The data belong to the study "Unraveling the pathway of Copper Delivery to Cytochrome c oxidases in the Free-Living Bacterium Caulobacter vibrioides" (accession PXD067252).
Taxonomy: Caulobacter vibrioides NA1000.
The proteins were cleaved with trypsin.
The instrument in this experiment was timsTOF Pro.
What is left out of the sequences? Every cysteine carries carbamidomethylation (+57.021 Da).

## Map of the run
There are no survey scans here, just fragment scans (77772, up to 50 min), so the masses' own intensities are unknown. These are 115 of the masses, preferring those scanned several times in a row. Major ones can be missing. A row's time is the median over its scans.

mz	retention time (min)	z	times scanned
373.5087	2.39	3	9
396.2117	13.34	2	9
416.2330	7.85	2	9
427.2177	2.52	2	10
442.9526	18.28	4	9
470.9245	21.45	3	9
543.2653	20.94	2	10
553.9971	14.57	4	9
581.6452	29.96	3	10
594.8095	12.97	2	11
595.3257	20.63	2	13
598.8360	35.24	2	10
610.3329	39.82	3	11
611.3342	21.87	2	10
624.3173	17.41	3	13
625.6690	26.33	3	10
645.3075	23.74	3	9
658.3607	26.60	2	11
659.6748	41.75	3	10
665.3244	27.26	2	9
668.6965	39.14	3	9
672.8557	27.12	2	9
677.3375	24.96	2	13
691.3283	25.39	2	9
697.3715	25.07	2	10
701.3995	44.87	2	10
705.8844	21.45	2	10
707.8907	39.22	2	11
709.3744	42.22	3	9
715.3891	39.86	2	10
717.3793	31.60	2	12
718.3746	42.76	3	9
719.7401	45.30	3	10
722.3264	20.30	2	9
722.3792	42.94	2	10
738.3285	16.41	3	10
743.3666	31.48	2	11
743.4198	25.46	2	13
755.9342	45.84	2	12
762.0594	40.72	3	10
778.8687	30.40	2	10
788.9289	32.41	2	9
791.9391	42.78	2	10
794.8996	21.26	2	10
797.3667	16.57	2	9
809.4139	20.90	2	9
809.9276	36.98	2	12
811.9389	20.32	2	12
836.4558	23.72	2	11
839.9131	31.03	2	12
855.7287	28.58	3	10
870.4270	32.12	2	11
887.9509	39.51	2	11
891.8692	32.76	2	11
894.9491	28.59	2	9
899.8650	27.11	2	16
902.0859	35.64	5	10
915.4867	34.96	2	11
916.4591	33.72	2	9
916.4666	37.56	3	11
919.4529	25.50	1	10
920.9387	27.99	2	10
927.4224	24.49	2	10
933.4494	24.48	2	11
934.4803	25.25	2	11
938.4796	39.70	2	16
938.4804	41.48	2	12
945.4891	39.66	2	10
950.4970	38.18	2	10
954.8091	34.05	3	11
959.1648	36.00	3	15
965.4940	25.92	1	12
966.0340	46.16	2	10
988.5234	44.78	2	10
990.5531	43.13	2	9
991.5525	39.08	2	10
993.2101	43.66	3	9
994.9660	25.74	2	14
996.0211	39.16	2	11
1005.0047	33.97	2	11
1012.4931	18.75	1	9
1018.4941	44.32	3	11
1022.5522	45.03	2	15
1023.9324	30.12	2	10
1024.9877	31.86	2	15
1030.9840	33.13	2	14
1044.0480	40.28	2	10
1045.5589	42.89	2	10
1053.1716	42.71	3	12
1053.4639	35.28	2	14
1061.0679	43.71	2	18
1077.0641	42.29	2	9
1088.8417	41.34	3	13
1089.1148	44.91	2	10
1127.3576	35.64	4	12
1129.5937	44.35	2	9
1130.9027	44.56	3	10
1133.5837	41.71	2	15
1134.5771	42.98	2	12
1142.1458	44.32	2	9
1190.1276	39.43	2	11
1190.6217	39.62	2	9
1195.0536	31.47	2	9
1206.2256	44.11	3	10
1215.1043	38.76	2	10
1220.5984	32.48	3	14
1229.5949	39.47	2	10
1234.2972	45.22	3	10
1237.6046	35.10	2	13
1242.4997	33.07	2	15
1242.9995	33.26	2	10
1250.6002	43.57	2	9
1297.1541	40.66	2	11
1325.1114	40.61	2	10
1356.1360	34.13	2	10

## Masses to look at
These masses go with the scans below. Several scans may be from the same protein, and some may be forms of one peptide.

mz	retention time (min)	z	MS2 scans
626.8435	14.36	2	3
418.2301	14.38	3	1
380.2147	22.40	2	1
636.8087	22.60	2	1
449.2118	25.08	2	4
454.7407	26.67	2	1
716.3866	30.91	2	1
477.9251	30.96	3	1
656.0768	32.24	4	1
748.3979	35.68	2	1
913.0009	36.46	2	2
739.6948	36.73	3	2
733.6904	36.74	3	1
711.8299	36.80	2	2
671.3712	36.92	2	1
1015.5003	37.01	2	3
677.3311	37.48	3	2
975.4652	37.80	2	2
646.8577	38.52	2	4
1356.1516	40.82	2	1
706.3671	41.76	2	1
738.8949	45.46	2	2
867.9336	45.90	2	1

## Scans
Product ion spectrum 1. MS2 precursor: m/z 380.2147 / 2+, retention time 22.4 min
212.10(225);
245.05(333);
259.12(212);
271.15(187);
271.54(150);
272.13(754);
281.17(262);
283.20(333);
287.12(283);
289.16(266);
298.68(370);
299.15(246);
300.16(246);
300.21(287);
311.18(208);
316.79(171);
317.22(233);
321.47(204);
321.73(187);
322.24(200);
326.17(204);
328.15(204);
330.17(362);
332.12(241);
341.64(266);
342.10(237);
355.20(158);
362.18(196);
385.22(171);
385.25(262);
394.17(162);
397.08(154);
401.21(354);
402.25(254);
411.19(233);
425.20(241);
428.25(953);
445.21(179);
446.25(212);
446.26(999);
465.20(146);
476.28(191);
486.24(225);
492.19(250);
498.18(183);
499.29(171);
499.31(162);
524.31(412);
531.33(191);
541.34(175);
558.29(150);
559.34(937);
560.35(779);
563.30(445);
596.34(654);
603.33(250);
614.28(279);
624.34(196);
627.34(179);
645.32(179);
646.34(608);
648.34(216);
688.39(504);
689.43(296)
Identified fragments: no assignments
Candidates: none found

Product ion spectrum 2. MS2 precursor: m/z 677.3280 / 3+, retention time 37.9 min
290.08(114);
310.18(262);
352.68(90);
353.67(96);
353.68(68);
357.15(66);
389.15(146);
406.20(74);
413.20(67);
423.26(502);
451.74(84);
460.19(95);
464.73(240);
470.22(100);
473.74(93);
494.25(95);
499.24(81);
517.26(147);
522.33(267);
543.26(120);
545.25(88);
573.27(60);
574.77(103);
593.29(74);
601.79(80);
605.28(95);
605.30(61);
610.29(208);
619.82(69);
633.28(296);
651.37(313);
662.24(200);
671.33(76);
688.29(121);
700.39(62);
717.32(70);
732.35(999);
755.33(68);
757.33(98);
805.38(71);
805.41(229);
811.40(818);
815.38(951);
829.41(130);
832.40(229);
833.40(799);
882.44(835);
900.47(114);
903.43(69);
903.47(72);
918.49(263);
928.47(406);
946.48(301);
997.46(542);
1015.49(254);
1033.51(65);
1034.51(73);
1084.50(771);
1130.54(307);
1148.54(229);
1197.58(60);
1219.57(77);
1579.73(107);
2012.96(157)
Identified fragments:
310.18 y2
423.26 y3
522.33 y4
651.37 y5
811.40 y6
406.20 y6^2
882.44 y7
997.46 y8
499.24 y8^2
1084.50 y9
1197.58 y10
413.20 b4
470.22 b5
633.28 b6
732.35 b7
833.40 b8
946.48 b9
473.74 b9^2
1033.51 b10
517.26 b10^2
1148.54 b11
574.77 b11^2
1219.57 b12
610.29 b12^2
815.38 b8-18
928.47 b9-18
464.73 b9-18^2
1015.49 b10-18
1130.54 b11-18
605.28 a6
918.49 a9
671.33 precursor-18^3
290.08 int(CE)
389.15 int(CEV)
460.19 int(ACEV)
1034.51 b10 isotope
Candidates:
- GFAHGYVTLSDACEVLYK (99%)

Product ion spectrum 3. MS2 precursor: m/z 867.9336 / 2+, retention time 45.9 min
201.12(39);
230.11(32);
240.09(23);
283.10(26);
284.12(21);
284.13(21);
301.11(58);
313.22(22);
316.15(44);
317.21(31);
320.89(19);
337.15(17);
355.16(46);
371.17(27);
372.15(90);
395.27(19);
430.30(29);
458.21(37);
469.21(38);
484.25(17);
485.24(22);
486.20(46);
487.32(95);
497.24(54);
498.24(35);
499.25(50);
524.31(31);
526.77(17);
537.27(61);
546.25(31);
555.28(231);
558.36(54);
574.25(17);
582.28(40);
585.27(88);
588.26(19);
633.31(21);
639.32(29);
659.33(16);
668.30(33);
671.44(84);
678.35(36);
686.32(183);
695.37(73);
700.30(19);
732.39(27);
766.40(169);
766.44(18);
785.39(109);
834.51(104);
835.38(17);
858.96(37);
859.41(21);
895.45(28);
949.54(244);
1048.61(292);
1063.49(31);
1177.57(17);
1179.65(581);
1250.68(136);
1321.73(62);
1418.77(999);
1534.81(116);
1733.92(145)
Identified fragments:
497.24 y4
301.11 b3
372.15 b4
469.21 b5
582.28 b6
695.37 b7
766.40 b8
895.45 b9
678.35 b7-17
859.41 precursor-17^2
Candidates:
- DNAAPLLAEIETPFAY (90%)
Probably mixed in: SLDPAAMVDYLAGLVAK, charge 2, m/z 867.46; its peaks: b2 201.12, b3 316.15, y4 430.30, y5 487.32, b6 555.28, y6 558.36, y7 671.44, b7 686.32, b8 785.39, y8 834.51, y9 949.54, y10 1048.61, y11 1179.65, y12 1250.68, y13 1321.73, y14 1418.77

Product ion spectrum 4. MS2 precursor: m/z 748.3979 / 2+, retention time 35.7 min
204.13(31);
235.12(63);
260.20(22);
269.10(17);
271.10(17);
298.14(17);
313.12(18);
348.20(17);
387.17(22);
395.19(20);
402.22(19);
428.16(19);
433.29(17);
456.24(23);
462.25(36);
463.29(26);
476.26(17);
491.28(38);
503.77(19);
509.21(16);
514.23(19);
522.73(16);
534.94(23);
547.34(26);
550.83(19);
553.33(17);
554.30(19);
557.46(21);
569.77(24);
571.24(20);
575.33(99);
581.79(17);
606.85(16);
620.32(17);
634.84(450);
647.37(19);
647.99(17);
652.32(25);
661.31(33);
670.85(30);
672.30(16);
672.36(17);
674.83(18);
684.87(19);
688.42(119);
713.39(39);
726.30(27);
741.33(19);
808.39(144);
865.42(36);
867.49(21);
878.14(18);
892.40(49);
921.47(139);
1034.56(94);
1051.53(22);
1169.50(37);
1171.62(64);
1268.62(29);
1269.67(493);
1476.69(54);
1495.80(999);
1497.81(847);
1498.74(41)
Identified fragments:
204.13 y2
491.28 y5
620.32 y6
808.39 y8
921.47 y9
1034.56 y10
1171.62 y11
634.84 y12^2
462.25 b5
575.33 b6
688.42 b7
547.34 a6
1495.80 precursor
Candidates:
- AGVPHLLGMESSLGK (99%)

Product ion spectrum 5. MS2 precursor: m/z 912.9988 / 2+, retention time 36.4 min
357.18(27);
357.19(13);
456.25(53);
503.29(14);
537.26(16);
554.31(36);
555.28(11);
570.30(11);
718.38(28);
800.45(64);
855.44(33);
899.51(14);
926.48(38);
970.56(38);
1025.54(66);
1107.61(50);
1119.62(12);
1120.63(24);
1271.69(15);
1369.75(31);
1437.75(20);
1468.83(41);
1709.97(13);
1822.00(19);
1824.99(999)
Identified fragments:
503.29 y5
800.45 y8
899.51 y9
970.56 y10
1107.61 y11
554.31 y11^2
1369.75 y13
1468.83 y14
1709.97 y17
357.18 b4
456.25 b5
718.38 b7
855.44 b8
926.48 b9
1025.54 b10
1437.75 b14
1824.99 precursor
555.28 int(PTVDAA)
Candidates:
- DAGIVVYHAVPTVDAAVK (99%)

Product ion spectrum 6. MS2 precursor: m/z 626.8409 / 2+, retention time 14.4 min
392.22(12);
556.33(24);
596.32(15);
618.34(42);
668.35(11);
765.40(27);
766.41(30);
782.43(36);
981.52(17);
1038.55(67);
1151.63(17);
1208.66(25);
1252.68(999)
Identified fragments:
556.33 y4
782.43 y6
1038.55 y9
1151.63 y10
981.52 b9
668.35 y5-17
765.40 y6-17
1252.68 precursor
Candidates:
- TLAGQPEQRPR (99%)

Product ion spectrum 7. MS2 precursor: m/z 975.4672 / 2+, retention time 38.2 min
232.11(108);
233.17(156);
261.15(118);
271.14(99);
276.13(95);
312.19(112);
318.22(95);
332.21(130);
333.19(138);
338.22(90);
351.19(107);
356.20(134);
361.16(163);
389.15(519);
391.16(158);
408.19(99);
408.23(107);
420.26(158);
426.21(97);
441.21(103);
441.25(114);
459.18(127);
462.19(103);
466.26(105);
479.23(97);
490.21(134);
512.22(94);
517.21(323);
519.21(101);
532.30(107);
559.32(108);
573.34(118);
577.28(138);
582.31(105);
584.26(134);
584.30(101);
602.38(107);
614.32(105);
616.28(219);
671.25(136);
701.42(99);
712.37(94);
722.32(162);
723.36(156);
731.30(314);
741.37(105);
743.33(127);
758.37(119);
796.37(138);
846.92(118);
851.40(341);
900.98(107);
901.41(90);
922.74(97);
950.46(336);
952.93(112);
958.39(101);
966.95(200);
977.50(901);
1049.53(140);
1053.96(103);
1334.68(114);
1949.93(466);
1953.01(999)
Identified fragments:
408.23 y4
851.40 y9
950.46 y10
1049.53 y11
1334.68 y14
389.15 b3
517.21 b5
616.28 b6
731.30 b7
901.41 b9
333.19 y3-18
232.11 a2
361.16 a3
966.95 precursor-17^2
1949.93 precursor
Candidates:
- CVEAGVDGLVVEGAEGGGFK (90%)

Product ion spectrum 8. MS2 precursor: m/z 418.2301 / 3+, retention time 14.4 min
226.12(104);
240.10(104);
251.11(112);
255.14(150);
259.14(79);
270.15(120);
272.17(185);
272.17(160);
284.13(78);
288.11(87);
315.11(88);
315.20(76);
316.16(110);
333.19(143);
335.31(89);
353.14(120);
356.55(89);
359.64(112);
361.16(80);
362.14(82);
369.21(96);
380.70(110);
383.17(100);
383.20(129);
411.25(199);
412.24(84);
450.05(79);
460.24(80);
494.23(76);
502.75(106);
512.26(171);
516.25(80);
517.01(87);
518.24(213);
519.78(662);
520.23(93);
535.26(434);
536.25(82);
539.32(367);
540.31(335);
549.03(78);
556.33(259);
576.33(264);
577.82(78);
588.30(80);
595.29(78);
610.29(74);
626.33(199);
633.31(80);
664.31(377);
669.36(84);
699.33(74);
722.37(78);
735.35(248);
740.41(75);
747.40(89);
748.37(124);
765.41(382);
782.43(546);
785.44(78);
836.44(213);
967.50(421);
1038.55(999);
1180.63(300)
The same neutral mass as scan 6, at another charge and at about the same time. Recurring here: scan 6's y4, y6 and y9.
Identified fragments:
272.17 y2
556.33 y4
782.43 y6
967.50 y8
1038.55 y9
519.78 y9^2
576.33 y10^2
255.14 y2-17
411.25 y3-17
270.15 y4-17^2
765.41 y6-17
383.20 y6-17^2
Candidates:
- TLAGQPEQRPR (99%)
Probably mixed in: VAEAMGTR, charge 2, m/z 417.71; its peaks: y3 333.19, y5 535.26, y6 664.31, y7 735.35

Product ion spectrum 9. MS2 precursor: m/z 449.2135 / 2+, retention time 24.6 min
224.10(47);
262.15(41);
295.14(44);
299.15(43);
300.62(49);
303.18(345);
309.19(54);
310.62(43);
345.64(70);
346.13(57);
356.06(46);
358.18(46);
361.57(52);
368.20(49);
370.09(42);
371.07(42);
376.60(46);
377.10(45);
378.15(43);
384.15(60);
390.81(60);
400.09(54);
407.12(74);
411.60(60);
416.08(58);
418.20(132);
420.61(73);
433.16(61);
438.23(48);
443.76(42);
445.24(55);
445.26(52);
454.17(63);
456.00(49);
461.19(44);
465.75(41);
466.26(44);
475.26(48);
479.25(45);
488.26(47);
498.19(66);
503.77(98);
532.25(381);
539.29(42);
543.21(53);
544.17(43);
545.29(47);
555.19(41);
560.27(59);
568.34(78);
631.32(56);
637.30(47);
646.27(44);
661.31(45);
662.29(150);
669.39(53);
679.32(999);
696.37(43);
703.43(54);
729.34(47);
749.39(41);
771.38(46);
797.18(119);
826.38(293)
Identified fragments:
303.18 y2
418.20 y3
532.25 y4
679.32 y5
826.38 y6
662.29 y5-17
Candidates:
- AFFNDQR (99%)

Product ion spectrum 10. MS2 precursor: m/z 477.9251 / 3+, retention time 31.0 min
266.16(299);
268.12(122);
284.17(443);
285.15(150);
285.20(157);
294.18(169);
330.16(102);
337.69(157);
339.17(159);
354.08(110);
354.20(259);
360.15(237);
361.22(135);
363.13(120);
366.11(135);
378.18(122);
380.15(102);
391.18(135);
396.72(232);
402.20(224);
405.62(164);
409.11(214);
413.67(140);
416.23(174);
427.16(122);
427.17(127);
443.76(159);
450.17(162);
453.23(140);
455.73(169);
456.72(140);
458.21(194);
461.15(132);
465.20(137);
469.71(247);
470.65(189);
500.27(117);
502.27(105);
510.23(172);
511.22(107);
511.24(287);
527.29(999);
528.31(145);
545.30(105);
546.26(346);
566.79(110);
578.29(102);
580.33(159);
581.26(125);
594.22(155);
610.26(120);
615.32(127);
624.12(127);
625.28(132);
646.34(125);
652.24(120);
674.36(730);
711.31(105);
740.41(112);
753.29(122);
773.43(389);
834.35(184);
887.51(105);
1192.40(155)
Identified fragments:
284.17 y2
527.29 y5
674.36 y6
337.69 y6^2
773.43 y7
443.76 y8^2
580.33 y11^2
546.26 b6
740.41 b8-18
Candidates:
- NGTTTALVFGSVHK (90%)

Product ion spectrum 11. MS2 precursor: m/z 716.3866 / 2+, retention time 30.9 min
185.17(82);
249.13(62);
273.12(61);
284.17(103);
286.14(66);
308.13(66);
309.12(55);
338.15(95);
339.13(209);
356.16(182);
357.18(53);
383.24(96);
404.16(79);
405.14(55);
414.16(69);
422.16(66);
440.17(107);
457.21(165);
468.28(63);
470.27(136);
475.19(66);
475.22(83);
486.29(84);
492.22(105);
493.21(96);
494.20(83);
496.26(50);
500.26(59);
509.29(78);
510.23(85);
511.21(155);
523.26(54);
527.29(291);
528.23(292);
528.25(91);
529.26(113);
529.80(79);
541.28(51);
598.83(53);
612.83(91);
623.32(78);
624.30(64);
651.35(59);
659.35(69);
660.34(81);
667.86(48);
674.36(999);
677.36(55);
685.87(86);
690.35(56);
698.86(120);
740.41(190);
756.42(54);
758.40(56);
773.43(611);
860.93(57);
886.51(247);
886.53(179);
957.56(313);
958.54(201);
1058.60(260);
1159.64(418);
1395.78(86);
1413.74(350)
Same neutral mass as scan 10, at another charge and at about the same time. Recurring here: that scan's y2, y5, y6 and y7.
Identified fragments:
284.17 y2
383.24 y3
470.27 y4
527.29 y5
674.36 y6
773.43 y7
886.51 y8
957.56 y9
1058.60 y10
529.80 y10^2
1159.64 y11
273.12 b3
475.22 b5
659.35 b7
758.40 b8
509.29 y5-18
356.16 b4-18
457.21 b5-18
528.25 b6-18
740.41 b8-18
Candidates:
- NGTTTALVFGSVHK (99%)

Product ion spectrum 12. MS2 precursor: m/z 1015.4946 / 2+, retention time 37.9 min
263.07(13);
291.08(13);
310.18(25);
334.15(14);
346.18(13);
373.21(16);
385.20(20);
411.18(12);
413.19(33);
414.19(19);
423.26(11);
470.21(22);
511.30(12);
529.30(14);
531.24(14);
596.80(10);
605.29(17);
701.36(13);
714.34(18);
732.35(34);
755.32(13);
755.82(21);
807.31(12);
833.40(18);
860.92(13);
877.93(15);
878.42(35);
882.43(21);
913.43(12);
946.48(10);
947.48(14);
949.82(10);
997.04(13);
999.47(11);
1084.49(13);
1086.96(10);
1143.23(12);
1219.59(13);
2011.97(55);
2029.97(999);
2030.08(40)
Same neutral mass as scan 2, in a different charge state and at about the same time. Recurring here: that scan's b7, b8, b9, b12, y2, y3, y7 and y9.
Identified fragments:
310.18 y2
423.26 y3
882.43 y7
1084.49 y9
877.93 y15^2
913.43 y16^2
413.19 b4
470.21 b5
732.35 b7
833.40 b8
946.48 b9
1219.59 b12
860.92 b16^2
714.34 b7-18
385.20 a4
2029.97 precursor
Candidates:
- GFAHGYVTLSDACEVLYK (99%)

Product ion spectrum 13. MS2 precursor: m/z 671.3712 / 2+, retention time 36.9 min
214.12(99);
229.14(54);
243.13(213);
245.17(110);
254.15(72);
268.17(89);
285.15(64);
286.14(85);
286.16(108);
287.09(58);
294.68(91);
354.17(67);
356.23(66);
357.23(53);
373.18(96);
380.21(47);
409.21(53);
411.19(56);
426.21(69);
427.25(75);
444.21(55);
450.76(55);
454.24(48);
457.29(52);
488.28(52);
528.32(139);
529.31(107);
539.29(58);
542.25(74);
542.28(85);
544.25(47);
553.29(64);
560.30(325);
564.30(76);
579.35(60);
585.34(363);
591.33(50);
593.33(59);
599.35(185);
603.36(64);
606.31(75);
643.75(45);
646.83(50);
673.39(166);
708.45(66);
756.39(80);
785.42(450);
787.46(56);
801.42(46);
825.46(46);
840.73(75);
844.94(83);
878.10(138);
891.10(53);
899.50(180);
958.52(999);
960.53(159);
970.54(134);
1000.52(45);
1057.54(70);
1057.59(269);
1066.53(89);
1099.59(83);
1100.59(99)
Identified fragments:
560.30 y6
673.39 y7
958.52 y10
1057.59 y11
593.33 y13^2
214.12 b3
285.15 b4
356.23 y4-18
Candidates:
- GVGAVN(+0.98)GLLGEAVGK (70%)

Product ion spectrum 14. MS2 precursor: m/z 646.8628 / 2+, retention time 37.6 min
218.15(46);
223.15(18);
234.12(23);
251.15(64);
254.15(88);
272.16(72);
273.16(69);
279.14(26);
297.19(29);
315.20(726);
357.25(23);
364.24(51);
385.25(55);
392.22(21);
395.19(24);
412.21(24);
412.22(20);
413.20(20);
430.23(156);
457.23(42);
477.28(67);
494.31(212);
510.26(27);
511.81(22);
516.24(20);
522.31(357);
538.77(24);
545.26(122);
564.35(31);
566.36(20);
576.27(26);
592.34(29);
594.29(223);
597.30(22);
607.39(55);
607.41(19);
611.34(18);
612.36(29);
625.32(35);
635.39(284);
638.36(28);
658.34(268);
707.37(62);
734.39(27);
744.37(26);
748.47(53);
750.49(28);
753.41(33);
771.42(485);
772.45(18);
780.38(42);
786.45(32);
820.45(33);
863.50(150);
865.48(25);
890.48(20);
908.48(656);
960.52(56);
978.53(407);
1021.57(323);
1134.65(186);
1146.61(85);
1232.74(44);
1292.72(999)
Identified fragments:
218.15 y2
315.20 y3
430.23 y4
545.26 y5
658.34 y6
771.42 y7
908.48 y8
1021.57 y9
1134.65 y10
611.34 y11^2
272.16 b3
385.25 b4
522.31 b5
635.39 b6
748.47 b7
863.50 b8
978.53 b9
1146.61 b11
297.19 y3-18
412.22 y4-18
413.20 y4-17
753.41 y7-18
890.48 y8-18
254.15 b3-18
960.52 b9-18
357.25 a4
494.31 a5
607.39 a6
638.36 precursor-17^2
1292.72 precursor
251.15 int(LH)
364.24 int(ILH)
457.23 int(LLDD)
Candidates:
- ASILHLLDDPAK (99%)

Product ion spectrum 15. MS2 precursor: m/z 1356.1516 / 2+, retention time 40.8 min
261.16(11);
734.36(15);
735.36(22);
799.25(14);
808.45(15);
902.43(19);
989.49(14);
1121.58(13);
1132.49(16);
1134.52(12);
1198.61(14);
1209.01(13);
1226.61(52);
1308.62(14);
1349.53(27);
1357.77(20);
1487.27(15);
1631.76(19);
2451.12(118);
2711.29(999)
Identified fragments:
1308.62 y14
2451.12 y26
261.16 b2
734.36 b7
902.43 b9
989.49 b10
Candidates:
- FLPGGFDPASALETNSTTTNAGSGGVSR (60%)

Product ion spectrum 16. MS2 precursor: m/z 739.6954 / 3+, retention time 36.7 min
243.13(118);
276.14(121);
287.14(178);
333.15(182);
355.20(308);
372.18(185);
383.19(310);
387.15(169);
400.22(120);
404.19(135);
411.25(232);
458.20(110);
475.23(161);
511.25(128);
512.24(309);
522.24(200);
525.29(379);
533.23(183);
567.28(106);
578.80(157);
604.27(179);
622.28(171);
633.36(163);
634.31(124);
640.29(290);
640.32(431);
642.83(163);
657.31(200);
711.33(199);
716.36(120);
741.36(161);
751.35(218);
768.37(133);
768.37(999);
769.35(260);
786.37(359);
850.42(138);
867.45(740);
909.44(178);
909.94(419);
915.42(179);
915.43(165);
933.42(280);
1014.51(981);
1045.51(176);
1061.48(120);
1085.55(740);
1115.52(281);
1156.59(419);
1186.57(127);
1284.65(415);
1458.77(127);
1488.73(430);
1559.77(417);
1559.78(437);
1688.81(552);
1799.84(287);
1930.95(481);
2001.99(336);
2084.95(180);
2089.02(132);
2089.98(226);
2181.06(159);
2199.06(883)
Identified fragments:
411.25 y3
525.29 y4
640.32 y5
768.37 y6
867.45 y7
1014.51 y8
1085.55 y9
1156.59 y10
578.80 y10^2
1284.65 y11
642.83 y11^2
716.36 y12^2
1488.73 y13
1559.77 y14
1688.81 y15
909.44 y16^2
1930.95 y17
2001.99 y18
2089.02 y19
287.14 b3
400.22 b4
786.37 b8
933.42 b9
1061.48 b10
751.35 y6-17
850.42 y7-17
634.31 y11-17^2
1799.84 y16-18
383.19 b4-17
511.25 b5-18
512.24 b5-17
640.29 b6-18
711.33 b7-18
769.35 b8-17
915.42 b9-18
243.13 int(LE)
276.14 int(FQ)
333.15 int(GFQ)
387.15 int(EEAG)
404.19 int(AGFQ)
Candidates:
- QSALEEAGFQAAFVQDNHVR (99%)

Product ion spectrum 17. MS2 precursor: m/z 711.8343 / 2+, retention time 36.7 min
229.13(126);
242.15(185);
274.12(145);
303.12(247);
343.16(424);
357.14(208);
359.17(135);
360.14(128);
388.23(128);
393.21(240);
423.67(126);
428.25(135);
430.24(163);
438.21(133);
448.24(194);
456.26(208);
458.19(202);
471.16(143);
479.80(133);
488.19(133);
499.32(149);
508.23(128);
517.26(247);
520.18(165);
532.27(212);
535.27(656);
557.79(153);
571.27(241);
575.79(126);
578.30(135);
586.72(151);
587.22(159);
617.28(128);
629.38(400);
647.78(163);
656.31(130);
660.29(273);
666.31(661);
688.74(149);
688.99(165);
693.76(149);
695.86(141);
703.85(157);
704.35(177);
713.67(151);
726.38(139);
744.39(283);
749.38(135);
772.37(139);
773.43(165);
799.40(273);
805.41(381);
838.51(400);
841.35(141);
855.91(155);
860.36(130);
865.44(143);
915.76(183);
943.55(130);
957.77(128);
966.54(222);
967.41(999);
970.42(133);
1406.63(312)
Identified fragments:
448.24 y4
535.27 y5
666.31 y6
967.41 y8
343.16 b3
571.27 b5
517.26 y5-18
Candidates:
- IDNLDWMSAETK (99%)

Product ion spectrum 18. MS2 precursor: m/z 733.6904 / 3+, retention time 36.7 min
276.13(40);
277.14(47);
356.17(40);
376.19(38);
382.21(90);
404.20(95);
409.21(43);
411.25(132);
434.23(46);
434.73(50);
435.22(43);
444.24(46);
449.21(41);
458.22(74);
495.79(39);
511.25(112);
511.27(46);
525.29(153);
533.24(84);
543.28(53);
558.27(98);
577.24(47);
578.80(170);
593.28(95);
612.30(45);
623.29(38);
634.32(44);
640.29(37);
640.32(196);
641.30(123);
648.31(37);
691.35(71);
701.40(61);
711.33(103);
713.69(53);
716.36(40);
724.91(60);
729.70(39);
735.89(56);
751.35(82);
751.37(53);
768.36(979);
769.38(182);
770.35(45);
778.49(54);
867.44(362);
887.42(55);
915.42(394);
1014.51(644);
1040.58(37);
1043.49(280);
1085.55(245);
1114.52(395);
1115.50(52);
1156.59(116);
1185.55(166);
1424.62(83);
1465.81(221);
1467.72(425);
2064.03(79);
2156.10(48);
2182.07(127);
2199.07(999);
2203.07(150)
Identified fragments:
411.25 y3
525.29 y4
640.32 y5
867.44 y7
434.23 y7^2
1014.51 y8
1085.55 y9
543.28 y9^2
1156.59 y10
578.80 y10^2
716.36 y12^2
382.21 b4
511.25 b5
640.29 b6
711.33 b7
768.36 b8
915.42 b9
1043.49 b10
1114.52 b11
1185.55 b12
623.29 y5-17
751.35 y6-17
634.32 y11-17^2
887.42 a9
2199.07 precursor
276.13 int(FQ)
404.20 int(AGFQ)
434.73 y7^2 isotope
Candidates:
- QS(-18.01)ALEEAGFQAAFVQDNHVR (35%)
- QSALEE(-18.01)AGFQAAFVQDNHVR (25%)
- QSALE(-18.01)EAGFQAAFVQDNHVR (20%)
The doubt is over which residue is modified.

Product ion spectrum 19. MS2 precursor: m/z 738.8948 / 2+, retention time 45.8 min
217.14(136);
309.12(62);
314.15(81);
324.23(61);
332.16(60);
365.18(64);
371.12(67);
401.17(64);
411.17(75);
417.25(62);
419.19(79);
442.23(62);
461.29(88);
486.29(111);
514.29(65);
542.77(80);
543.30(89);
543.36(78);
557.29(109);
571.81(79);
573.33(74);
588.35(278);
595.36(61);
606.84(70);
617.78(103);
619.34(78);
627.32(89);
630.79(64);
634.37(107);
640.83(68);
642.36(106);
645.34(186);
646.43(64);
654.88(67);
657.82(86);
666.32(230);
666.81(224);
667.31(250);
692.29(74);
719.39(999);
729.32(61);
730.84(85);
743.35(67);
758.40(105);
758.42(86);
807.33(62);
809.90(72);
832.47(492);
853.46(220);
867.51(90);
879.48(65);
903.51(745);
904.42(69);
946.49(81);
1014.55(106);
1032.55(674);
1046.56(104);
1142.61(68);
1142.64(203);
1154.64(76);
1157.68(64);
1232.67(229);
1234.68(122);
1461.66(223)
Identified fragments:
588.35 y5
719.39 y6
832.47 y7
903.51 y8
1032.55 y9
1232.67 y11
332.16 b3
314.15 b3-18
627.32 b6-18
217.14 a2
Candidates:
- MLSLEALMQTLAR (90%)

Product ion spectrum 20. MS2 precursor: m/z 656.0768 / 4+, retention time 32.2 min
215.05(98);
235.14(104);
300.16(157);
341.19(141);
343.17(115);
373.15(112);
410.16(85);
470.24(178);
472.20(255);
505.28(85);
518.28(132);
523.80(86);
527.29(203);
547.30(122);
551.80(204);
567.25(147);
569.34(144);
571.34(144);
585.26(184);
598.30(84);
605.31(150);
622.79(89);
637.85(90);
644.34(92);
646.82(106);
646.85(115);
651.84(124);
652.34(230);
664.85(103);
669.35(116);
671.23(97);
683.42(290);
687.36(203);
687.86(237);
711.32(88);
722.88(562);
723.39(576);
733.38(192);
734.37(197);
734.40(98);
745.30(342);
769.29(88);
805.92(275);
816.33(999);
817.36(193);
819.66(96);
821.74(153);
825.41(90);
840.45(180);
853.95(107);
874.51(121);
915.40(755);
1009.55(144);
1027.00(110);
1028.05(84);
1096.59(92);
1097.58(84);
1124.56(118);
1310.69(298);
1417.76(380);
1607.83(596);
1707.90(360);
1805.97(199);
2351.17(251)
Identified fragments:
341.19 y3
470.24 y4
585.26 y5
745.30 y6
373.15 y6^2
816.33 y7
915.40 y8
343.17 b4
472.20 b5
840.45 b8
687.36 b13^2
722.88 b14^2
1607.83 b15
853.95 b16^2
1805.97 b17
567.25 y5-18
300.16 int(AEV)
605.31 int(PHLEGA)
687.86 b13^2 isotope
Candidates:
- AAEAEVLRPHLEGAYVVACDEHGK (99%)

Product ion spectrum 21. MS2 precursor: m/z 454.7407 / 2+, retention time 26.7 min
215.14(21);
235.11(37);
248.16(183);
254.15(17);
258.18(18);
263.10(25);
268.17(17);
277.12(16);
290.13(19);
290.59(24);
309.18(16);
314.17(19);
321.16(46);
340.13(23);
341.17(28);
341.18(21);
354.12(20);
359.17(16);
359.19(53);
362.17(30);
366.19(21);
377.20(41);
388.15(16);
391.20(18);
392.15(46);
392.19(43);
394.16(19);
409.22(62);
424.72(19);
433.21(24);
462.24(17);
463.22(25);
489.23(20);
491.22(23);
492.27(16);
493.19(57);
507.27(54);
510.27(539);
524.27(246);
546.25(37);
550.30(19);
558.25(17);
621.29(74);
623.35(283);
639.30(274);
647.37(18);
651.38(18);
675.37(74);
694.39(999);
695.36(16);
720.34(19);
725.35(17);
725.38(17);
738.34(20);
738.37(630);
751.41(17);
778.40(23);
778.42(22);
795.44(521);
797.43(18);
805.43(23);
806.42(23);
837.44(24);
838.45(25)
Identified fragments:
248.16 y2
377.20 y3
524.27 y4
639.30 y5
738.37 y6
837.44 y7
359.19 y3-18
621.29 y5-18
314.17 int(VVD)
362.17 int(VDF)
392.15 int(DFE)
493.19 int(DFET)
838.45 y7 isotope
Candidates:
- AVVDFETK (99%)
Probably mixed in: LTAITAYR, charge 2, m/z 454.76; its peaks: b2 215.14, y3 409.22, y4 510.27, y5 623.35, y6 694.39, y7 795.44

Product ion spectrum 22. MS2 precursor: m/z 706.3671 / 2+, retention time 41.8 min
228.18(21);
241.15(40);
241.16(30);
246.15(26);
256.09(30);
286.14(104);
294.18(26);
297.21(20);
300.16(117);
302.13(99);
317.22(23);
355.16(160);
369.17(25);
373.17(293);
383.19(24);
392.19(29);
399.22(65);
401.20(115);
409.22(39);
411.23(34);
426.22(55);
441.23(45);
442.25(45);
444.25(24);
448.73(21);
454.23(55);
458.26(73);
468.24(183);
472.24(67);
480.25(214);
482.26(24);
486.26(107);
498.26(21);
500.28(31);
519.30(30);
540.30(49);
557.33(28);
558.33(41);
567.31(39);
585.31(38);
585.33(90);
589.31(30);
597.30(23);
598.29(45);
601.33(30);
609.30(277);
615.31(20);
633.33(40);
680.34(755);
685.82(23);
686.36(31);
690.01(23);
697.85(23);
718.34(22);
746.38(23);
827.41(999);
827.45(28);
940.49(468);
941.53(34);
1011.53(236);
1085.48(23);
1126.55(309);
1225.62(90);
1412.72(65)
Identified fragments:
246.15 y2
409.22 y3
480.25 y4
609.30 y5
680.34 y6
827.41 y7
940.49 y8
1011.53 y9
1126.55 y10
1225.62 y11
401.20 b4
472.24 b5
585.33 b6
392.19 y3-17
383.19 b4-18
454.23 b5-18
567.31 b6-18
557.33 a6
697.85 precursor-17^2
286.14 int(VDA)
300.16 int(DAL)
302.13 int(SVD)
373.17 int(SVDA)
399.22 int(VDAL)
Candidates:
- VSVDALFAEAYAR (99%)

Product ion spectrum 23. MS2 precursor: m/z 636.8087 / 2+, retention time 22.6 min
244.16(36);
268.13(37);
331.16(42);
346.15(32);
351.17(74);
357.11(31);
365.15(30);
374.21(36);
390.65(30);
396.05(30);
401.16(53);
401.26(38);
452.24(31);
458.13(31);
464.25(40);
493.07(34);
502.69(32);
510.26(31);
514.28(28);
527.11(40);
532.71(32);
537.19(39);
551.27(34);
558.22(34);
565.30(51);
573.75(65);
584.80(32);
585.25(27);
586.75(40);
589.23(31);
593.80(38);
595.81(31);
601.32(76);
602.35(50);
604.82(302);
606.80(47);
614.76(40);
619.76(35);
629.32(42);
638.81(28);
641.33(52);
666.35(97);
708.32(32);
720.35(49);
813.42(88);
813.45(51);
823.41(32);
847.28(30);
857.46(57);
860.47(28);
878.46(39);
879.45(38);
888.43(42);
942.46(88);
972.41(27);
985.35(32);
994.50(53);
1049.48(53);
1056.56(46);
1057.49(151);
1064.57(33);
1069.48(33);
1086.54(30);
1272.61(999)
Identified fragments:
351.17 y3
464.25 y4
565.30 y5
666.35 y6
813.42 y7
942.46 y8
1057.49 y9
331.16 b3
708.32 b6
1069.48 b9
602.35 y6-64
878.46 y8-64
346.15 b6-17^2
604.82 precursor-64^2
1272.61 precursor
Candidates:
- SKDEFTTLM(+15.99)GK (99%)

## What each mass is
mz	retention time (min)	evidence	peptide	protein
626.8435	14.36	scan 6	TLAGQPEQRPR	Zinc metalloprotease (A0A0H3CCN8)
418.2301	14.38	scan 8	TLAGQPEQRPR	Zinc metalloprotease (A0A0H3CCN8)
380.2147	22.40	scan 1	unassigned	-
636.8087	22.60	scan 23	SKDEFTTLM(+15.99)GK	Zinc metalloprotease (A0A0H3CCN8)
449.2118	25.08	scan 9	AFFNDQR	flgH
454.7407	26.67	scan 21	AVVDFETK	Zinc metalloprotease (A0A0H3CCN8)
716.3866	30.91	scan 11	NGTTTALVFGSVHK	Guanine deaminase (A0A0H3CCV3)
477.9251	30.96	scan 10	NGTTTALVFGSVHK	Guanine deaminase (A0A0H3CCV3)
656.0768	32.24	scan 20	AAEAEVLRPHLEGAYVVACDEHGK	rlmH
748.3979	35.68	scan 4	AGVPHLLGMESSLGK	flgH
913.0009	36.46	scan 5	DAGIVVYHAVPTVDAAVK	2-nitropropane dioxygenase family protein (A0A0H3C7X3)
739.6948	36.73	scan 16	QSALEEAGFQAAFVQDNHVR	dTDP-4-dehydrorhamnose 3,5-epimerase (A0A0H3CD10)
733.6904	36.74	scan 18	QS(-18.01)ALEEAGFQAAFVQDNHVR (site uncertain)	dTDP-4-dehydrorhamnose 3,5-epimerase (A0A0H3CD10)
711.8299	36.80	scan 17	IDNLDWMSAETK	Zinc metalloprotease (A0A0H3CCN8)
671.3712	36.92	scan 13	GVGAVN(+0.98)GLLGEAVGK (uncertain)	Zinc metalloprotease (A0A0H3CCN8), if the peptide is right
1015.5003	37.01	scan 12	GFAHGYVTLSDACEVLYK	dTDP-4-dehydrorhamnose 3,5-epimerase (A0A0H3CD10)
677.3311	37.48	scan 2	GFAHGYVTLSDACEVLYK	dTDP-4-dehydrorhamnose 3,5-epimerase (A0A0H3CD10)
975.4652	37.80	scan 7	CVEAGVDGLVVEGAEGGGFK	2-nitropropane dioxygenase family protein (A0A0H3C7X3)
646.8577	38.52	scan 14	ASILHLLDDPAK	Guanine deaminase (A0A0H3CCV3)
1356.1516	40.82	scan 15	FLPGGFDPASALETNSTTTNAGSGGVSR (uncertain)	flgH, if the peptide is right
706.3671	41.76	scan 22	VSVDALFAEAYAR	Guanine deaminase (A0A0H3CCV3)
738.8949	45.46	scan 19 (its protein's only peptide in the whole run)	MLSLEALMQTLAR	Major facilitator superfamily (MFS) profile domain-containing protein (A0A0H3CD00) (rests on one peptide)
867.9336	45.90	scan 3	DNAAPLLAEIETPFAY	dTDP-4-dehydrorhamnose 3,5-epimerase (A0A0H3CD10)

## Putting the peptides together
- Scans 2, 3, 12, 16 and 18: 3 peptides of dTDP-4-dehydrorhamnose 3,5-epimerase (CCNA_03748, A0A0H3CD10). These scans cover residues 32-51, 116-133 and 170-185 of its 185 residues.
- Scans 4 and 9: 2 peptides of Flagellar L-ring protein (flgH, P22606). These scans cover residues 70-76 and 110-124 of its 244 residues. Scan 15 may belong here too.
- Scans 5 and 7: 2 peptides of 2-nitropropane dioxygenase family protein (CCNA_01641, A0A0H3C7X3). These scans cover residues 107-144 of its 311 residues.
- Scans 6, 8, 17, 21 and 23: 4 peptides of Zinc metalloprotease (CCNA_03619, A0A0H3CCN8). These scans cover residues 168-178, 253-260, 364-374 and 422-433 of its 706 residues. Scan 13 may belong here too.
- Scans 10, 11, 14 and 22: 3 peptides of Guanine deaminase (CCNA_02699, A0A0H3CCV3). These scans cover residues 6-17 and 123-149 of its 428 residues.